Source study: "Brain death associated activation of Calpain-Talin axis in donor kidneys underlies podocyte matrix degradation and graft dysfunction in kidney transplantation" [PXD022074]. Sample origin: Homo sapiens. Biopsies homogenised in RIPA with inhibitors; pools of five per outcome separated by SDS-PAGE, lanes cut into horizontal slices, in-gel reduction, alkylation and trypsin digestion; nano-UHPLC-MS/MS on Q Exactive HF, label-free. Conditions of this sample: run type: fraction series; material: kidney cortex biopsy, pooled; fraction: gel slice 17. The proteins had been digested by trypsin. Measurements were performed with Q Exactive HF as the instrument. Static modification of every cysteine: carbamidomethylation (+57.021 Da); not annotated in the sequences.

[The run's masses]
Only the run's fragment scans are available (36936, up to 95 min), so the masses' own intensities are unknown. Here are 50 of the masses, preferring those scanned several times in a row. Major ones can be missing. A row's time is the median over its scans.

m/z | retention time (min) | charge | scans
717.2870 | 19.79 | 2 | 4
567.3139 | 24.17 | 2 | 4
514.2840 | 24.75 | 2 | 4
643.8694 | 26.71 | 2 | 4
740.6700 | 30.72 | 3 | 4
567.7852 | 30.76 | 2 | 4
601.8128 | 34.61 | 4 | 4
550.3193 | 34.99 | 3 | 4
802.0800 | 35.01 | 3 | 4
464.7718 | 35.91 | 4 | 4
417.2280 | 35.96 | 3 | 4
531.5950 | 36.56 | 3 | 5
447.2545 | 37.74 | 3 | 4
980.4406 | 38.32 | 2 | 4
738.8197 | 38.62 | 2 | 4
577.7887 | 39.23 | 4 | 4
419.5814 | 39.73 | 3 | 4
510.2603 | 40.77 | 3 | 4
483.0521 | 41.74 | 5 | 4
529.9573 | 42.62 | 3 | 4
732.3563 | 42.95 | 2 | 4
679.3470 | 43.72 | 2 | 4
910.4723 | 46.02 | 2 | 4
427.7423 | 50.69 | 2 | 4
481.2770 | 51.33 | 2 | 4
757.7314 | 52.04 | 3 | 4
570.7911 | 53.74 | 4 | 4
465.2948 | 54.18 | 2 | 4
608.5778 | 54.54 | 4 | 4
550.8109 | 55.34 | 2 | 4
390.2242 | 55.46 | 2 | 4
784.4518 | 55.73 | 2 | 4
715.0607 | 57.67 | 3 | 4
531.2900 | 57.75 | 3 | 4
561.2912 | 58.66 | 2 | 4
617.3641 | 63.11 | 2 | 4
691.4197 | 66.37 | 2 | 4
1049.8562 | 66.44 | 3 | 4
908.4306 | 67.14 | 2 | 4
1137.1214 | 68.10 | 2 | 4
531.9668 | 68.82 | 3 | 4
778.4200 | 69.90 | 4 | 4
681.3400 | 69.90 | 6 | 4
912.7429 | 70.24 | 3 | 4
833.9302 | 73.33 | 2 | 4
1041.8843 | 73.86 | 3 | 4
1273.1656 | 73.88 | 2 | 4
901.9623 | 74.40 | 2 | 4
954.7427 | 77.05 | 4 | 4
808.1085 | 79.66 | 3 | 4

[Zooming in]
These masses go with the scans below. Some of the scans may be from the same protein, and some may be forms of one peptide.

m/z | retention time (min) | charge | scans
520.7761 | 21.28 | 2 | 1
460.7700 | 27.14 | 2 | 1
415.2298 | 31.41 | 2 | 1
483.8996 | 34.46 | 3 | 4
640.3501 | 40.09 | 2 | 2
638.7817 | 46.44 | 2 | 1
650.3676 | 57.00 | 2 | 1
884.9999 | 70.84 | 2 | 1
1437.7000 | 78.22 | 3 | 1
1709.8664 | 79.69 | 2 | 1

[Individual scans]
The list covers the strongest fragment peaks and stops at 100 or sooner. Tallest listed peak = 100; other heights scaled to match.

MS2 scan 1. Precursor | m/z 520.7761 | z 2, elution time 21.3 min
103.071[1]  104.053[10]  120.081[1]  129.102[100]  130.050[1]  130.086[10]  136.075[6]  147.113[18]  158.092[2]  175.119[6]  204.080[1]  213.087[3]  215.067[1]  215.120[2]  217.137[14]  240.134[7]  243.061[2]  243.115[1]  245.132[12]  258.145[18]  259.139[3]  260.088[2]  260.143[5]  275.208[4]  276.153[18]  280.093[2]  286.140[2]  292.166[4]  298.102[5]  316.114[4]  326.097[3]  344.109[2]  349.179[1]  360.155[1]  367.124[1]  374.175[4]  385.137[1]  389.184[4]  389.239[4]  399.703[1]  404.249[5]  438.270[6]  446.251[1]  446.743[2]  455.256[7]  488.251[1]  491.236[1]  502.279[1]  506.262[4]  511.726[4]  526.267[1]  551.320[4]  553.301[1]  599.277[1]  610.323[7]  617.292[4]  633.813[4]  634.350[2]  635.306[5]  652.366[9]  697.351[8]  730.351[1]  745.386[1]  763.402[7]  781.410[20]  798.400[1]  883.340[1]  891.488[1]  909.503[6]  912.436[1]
Assigned peaks: 104.053 -> Imm-M, 120.081 -> Imm-F, 129.102 -> y1-H2O, 130.086 -> y1-NH3, 147.113 -> y1, 243.115 -> b2-NH3, 258.145 -> y2-H2O, 260.143 -> b2, 276.153 -> y2, 389.184 -> b3, 404.249 -> y3, 446.251 -> y7-H2O++, 446.743 -> y7-NH3++, 455.256 -> y7++, 506.262 -> internal-KETF, 551.320 -> y4, 634.350 -> y5-H2O, 652.366 -> y5, 763.402 -> y6-H2O, 781.410 -> y6, 891.488 -> y7-H2O, 909.503 -> y7
Sequences that fit: {"MKETFKEK": 0.99}
From: Peroxisomal trans-2-enoyl-CoA reductase (PECR, Q9BY49)

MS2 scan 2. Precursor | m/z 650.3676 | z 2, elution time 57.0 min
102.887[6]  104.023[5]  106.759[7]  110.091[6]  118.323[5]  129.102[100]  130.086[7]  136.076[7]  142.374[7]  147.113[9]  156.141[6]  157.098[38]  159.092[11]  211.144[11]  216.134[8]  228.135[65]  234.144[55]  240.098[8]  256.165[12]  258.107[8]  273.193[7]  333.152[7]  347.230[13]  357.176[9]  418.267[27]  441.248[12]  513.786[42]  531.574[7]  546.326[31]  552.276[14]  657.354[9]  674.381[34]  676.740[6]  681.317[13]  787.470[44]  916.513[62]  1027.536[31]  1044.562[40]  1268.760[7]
Assigned peaks: 129.102 -> a2, 130.086 -> y1-NH3, 147.113 -> y1, 157.098 -> b2, 216.134 -> y2-H2O, 228.135 -> internal-VQ, 234.144 -> y2, 240.098 -> internal-QE-H2O, 256.165 -> b3, 258.107 -> internal-QE, 347.230 -> y3, 357.176 -> internal-VQE, 418.267 -> y4, 441.248 -> internal-LQQA, 513.786 -> y9-H2O++, 546.326 -> y5, 657.354 -> y6-NH3, 674.381 -> y6, 787.470 -> y7, 916.513 -> y8, 1027.536 -> y9-NH3, 1044.562 -> y9
Sequences that fit: {"GVVQELQQAISK": 0.99}
From: Elongation factor 1-delta (EEF1D, P29692)

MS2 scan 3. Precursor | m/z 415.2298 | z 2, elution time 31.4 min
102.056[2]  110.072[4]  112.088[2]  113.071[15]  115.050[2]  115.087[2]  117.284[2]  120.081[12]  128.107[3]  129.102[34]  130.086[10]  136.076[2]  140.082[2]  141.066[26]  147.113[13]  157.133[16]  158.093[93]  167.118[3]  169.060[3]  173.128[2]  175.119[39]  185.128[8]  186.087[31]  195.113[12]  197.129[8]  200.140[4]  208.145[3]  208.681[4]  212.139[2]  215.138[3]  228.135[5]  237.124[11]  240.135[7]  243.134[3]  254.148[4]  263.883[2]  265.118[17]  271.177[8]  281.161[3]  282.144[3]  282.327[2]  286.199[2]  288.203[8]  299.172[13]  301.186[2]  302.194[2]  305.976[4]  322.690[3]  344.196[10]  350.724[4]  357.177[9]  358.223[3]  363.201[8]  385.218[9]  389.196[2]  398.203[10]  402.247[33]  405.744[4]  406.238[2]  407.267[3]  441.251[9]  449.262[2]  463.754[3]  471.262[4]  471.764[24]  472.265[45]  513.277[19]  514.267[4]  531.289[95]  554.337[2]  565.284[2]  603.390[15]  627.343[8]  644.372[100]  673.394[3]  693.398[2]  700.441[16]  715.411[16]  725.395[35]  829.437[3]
Assigned peaks: 102.056 -> Imm-E, 112.088 -> Imm-R-NH3, 157.133 -> internal-AL-CO, 158.093 -> a2, 169.060 -> b2-NH3, 175.119 -> y1, 185.128 -> internal-AL, 186.087 -> b2, 200.140 -> internal-NI-CO, 215.138 -> internal-LE-CO, 228.135 -> internal-NI, 243.134 -> internal-LE, 271.177 -> a3, 281.161 -> b3-H2O, 282.144 -> b3-NH3, 288.203 -> y2, 299.172 -> b3, 322.690 -> y5++, 357.177 -> internal-LEN, 385.218 -> y3-NH3, 402.247 -> y3, 513.277 -> y4-H2O, 514.267 -> y4-NH3, 531.289 -> y4, 627.343 -> y5-NH3, 644.372 -> y5, 715.411 -> y6
Sequences that fit: {"NALENIR": 0.99}
From: Lambda-crystallin homolog (CRYL1, Q9Y2S2) (or a close relative)

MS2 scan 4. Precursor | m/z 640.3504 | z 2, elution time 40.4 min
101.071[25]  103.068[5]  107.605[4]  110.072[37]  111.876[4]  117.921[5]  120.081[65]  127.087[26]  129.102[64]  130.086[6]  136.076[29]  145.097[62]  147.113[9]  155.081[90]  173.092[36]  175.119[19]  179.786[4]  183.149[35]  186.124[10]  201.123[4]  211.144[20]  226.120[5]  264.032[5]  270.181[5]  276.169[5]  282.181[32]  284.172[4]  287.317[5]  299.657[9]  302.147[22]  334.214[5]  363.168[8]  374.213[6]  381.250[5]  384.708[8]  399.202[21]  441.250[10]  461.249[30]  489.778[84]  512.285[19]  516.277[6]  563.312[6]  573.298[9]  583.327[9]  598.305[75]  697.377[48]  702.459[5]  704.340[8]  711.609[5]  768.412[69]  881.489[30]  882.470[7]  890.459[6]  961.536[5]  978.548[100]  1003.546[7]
Assigned peaks: 110.072 -> Imm-H, 120.081 -> Imm-F, 127.087 -> a2, 155.081 -> b2, 175.119 -> y1, 183.149 -> internal-PL-CO, 211.144 -> internal-PL, 282.181 -> internal-PLA, 299.657 -> y6++, 302.147 -> b3, 374.213 -> y4, 381.250 -> internal-PLAV, 384.708 -> y8++, 399.202 -> b4, 441.250 -> y9++, 461.249 -> y5, 489.778 -> y10++, 512.285 -> b5, 563.312 -> y11++, 583.327 -> b6, 598.305 -> y6, 697.377 -> y7, 768.412 -> y8, 881.489 -> y9, 978.548 -> y10
Sequences that fit: {"(+26)-AGFPLAVHSGAAR": 0.85}
From: Peroxisomal trans-2-enoyl-CoA reductase (PECR, Q9BY49)

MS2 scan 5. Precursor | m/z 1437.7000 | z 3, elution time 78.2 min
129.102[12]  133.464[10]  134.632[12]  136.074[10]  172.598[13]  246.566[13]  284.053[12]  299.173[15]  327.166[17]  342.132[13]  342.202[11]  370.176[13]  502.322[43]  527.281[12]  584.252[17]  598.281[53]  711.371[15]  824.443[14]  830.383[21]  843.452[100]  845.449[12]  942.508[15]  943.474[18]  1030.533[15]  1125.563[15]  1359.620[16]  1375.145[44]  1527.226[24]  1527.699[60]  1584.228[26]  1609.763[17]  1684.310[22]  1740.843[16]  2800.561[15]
Assigned peaks: 129.102 -> y1-H2O, 327.166 -> b4-H2O, 502.322 -> y4, 584.252 -> internal-PEDLE, 830.383 -> b8, 843.452 -> y7, 942.508 -> y8, 943.474 -> b9, 1125.563 -> b11-H2O, 1359.620 -> y11, 1527.699 -> y27++, 1584.228 -> y28++, 1609.763 -> y13, 1684.310 -> y30++, 1740.843 -> y14
Sequences that fit: {"GSLSVEEQLSLISGCPN(deam)IQEAVEGAMHIQECVPEDLELK with an M+1 precursor": 0.55, "GSLSVEEQLSLISGCPNIQEAVEGAMHIQECVPEDLELK with an M+2 precursor": 0.20, "GSLSVEEQLSLISGCPNIQ(deam)EAVEGAMHIQECVPEDLELK with an M+1 precursor": 0.15}
A deamidated peptide is hard to tell from a heavier isotope of the unmodified one.
From: Lambda-crystallin homolog (CRYL1, Q9Y2S2)

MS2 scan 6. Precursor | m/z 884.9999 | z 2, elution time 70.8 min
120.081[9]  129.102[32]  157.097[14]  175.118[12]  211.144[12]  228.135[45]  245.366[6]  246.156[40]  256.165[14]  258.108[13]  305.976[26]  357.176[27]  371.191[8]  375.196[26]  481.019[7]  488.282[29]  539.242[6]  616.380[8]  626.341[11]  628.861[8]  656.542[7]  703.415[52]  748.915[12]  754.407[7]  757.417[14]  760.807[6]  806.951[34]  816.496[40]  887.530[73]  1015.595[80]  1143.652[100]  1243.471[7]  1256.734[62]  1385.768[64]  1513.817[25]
Relative to scan 2, this peptide measures about 469.26 Da heavier. Shared peaks include that scan's b2 and b3. Shifted by that mass: that scan's y1 to 616.380 (y5 here), y2 to 703.415 (y6 here), y3 to 816.496 (y7 here), y4 to 887.530 (y8 here), y5 to 1015.595 (y9 here).
Assigned peaks: 129.102 -> a2, 157.097 -> b2, 175.118 -> y1, 228.135 -> internal-VQ, 246.156 -> y2, 256.165 -> b3, 258.108 -> internal-QE, 357.176 -> internal-VQE, 371.191 -> internal-QEL, 375.196 -> y3, 488.282 -> y4, 616.380 -> y5, 626.341 -> b6, 628.861 -> y11++, 703.415 -> y6, 748.915 -> y13-NH3++, 754.407 -> b7, 757.417 -> y13++, 806.951 -> y14++, 816.496 -> y7, 887.530 -> y8, 1015.595 -> y9, 1143.652 -> y10, 1256.734 -> y11, 1385.768 -> y12, 1513.817 -> y13
Sequences that fit: {"GVVQELQQAISKLEAR": 0.99}
From: Elongation factor 1-delta (EEF1D, P29692)

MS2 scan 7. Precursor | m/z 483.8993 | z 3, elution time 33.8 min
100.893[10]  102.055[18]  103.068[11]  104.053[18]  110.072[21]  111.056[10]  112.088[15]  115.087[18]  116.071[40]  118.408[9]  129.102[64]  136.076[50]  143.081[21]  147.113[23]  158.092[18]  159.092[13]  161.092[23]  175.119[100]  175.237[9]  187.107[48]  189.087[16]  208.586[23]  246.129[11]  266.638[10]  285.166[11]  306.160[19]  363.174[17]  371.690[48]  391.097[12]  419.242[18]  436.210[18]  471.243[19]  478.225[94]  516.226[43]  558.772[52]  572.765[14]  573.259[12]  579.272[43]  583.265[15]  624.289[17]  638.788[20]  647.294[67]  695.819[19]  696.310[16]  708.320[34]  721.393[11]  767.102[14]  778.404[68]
Assigned peaks: 102.055 -> Imm-E, 104.053 -> Imm-M, 112.088 -> Imm-R-NH3, 158.092 -> y1-NH3, 159.092 -> Imm-W, 175.119 -> y1, 285.166 -> b2, 306.160 -> y2, 363.174 -> b5-NH3++, 371.690 -> b5++, 419.242 -> y3, 436.210 -> b6++, 471.243 -> b3, 478.225 -> precursor-NH3+++, 516.226 -> b7++, 572.765 -> b8++, 579.272 -> y4, 583.265 -> y8++, 647.294 -> y9++, 708.320 -> y5
Sequences that fit: {"RQWRDECLMR": 0.99}
From: Lambda-crystallin homolog (CRYL1, Q9Y2S2)

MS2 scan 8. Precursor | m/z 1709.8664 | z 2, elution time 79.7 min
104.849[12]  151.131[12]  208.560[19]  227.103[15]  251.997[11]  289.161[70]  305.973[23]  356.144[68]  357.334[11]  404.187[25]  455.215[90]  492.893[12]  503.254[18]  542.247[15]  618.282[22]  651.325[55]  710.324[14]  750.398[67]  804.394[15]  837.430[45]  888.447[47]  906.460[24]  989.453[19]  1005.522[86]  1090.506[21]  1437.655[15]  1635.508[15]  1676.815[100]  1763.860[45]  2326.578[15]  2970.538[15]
Assigned peaks: 227.103 -> internal-PE, 289.161 -> y3, 356.144 -> internal-PEE, 404.187 -> y4, 455.215 -> internal-VPEE, 503.254 -> y5, 618.282 -> y6, 651.325 -> b6, 750.398 -> b7, 837.430 -> b8, 906.460 -> b9-H2O, 989.453 -> y10, 1005.522 -> b10-H2O, 1090.506 -> y11, 1676.815 -> y17, 1763.860 -> y18
Sequences that fit: {"(+26)-IGVPEEVSSVVCFLLSPAASFITGQSVDVDGGR": 0.40}
From: Peroxisomal trans-2-enoyl-CoA reductase (PECR, Q9BY49), if the peptide is right

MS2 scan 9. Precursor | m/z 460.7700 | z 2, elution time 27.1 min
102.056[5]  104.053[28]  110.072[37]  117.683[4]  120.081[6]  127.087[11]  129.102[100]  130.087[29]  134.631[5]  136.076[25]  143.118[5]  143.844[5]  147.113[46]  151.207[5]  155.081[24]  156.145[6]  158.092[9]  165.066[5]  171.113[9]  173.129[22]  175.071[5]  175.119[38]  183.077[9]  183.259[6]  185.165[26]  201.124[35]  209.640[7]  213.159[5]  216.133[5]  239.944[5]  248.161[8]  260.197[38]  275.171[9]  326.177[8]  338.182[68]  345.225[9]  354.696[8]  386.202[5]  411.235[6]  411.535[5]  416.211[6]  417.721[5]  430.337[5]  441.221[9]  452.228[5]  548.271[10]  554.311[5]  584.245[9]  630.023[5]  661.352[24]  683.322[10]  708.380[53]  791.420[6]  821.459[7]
Assigned peaks: 102.056 -> Imm-E, 110.072 -> Imm-H, 158.092 -> y1-NH3, 175.119 -> y1, 185.165 -> a2, 213.159 -> b2, 326.177 -> y5++, 354.696 -> y6++, 411.235 -> y7++, 441.221 -> y3, 554.311 -> y4, 708.380 -> y6, 821.459 -> y7
Sequences that fit: {"VLGPIHER": 0.90}
From: UDP-N-acetylglucosamine--dolichyl-phosphate N-acetylglucosaminephosphotransferase (DPAGT1, Q9H3H5)

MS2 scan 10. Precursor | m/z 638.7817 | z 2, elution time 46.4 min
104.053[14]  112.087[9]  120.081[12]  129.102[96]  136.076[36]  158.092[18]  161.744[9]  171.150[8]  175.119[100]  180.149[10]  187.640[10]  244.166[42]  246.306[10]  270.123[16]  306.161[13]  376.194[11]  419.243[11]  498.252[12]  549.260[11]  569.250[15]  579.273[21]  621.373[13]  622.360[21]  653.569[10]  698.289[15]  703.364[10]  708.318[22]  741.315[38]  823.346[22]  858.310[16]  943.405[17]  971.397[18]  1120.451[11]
Against scan 7, this peptide measures about 173.13 Da lighter. The peaks in common include that scan's y1, y2, y3, y4 and y5.
Assigned peaks: 104.053 -> Imm-M, 112.087 -> Imm-R-NH3, 158.092 -> y1-NH3, 175.119 -> y1, 270.123 -> a2, 306.161 -> y2, 419.243 -> y3, 569.250 -> b4, 579.273 -> y4, 698.289 -> b5, 708.318 -> y5, 823.346 -> y6, 858.310 -> b6, 943.405 -> a7, 971.397 -> b7
Sequences that fit: {"(pyro)-QWRDECLMR": 0.99}
From: Lambda-crystallin homolog (CRYL1, Q9Y2S2)

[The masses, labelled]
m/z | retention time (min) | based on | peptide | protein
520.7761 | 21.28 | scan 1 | MKETFKEK | PECR
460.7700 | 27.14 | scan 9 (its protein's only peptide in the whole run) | VLGPIHER | DPAGT1 (rests on one peptide)
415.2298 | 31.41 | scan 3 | NALENIR | CRYL1 (or a close relative)
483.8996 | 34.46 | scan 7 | RQWRDECLMR | CRYL1
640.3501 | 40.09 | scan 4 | (+26)-AGFPLAVHSGAAR | PECR
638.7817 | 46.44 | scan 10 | (pyro)-QWRDECLMR | CRYL1
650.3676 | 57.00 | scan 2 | GVVQELQQAISK | EEF1D
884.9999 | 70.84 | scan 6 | GVVQELQQAISKLEAR | EEF1D
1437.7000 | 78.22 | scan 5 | GSLSVEEQLSLISGCPN(deam)IQEAVEGAMHIQECVPEDLELK with an M+1 precursor (uncertain) | CRYL1
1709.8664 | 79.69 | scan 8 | (+26)-IGVPEEVSSVVCFLLSPAASFITGQSVDVDGGR (only a guess) | PECR, if the peptide is right

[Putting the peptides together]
- Scans 1 and 4: 2 peptides of Peroxisomal trans-2-enoyl-CoA reductase (PECR, Q9BY49). These scans cover residues 163-175 and 293-300 of its 303 residues. Scan 8 may belong here too.
- Scans 2 and 6: 2 peptides of Elongation factor 1-delta (EEF1D, P29692). These scans cover residues 96-111 of its 281 residues.
- Scans 3, 5, 7 and 10: 4 peptides of Lambda-crystallin homolog (CRYL1, Q9Y2S2). These scans cover residues 44-50, 64-102 and 299-308 of its 319 residues. 1 of the peptides could also come from a close relative.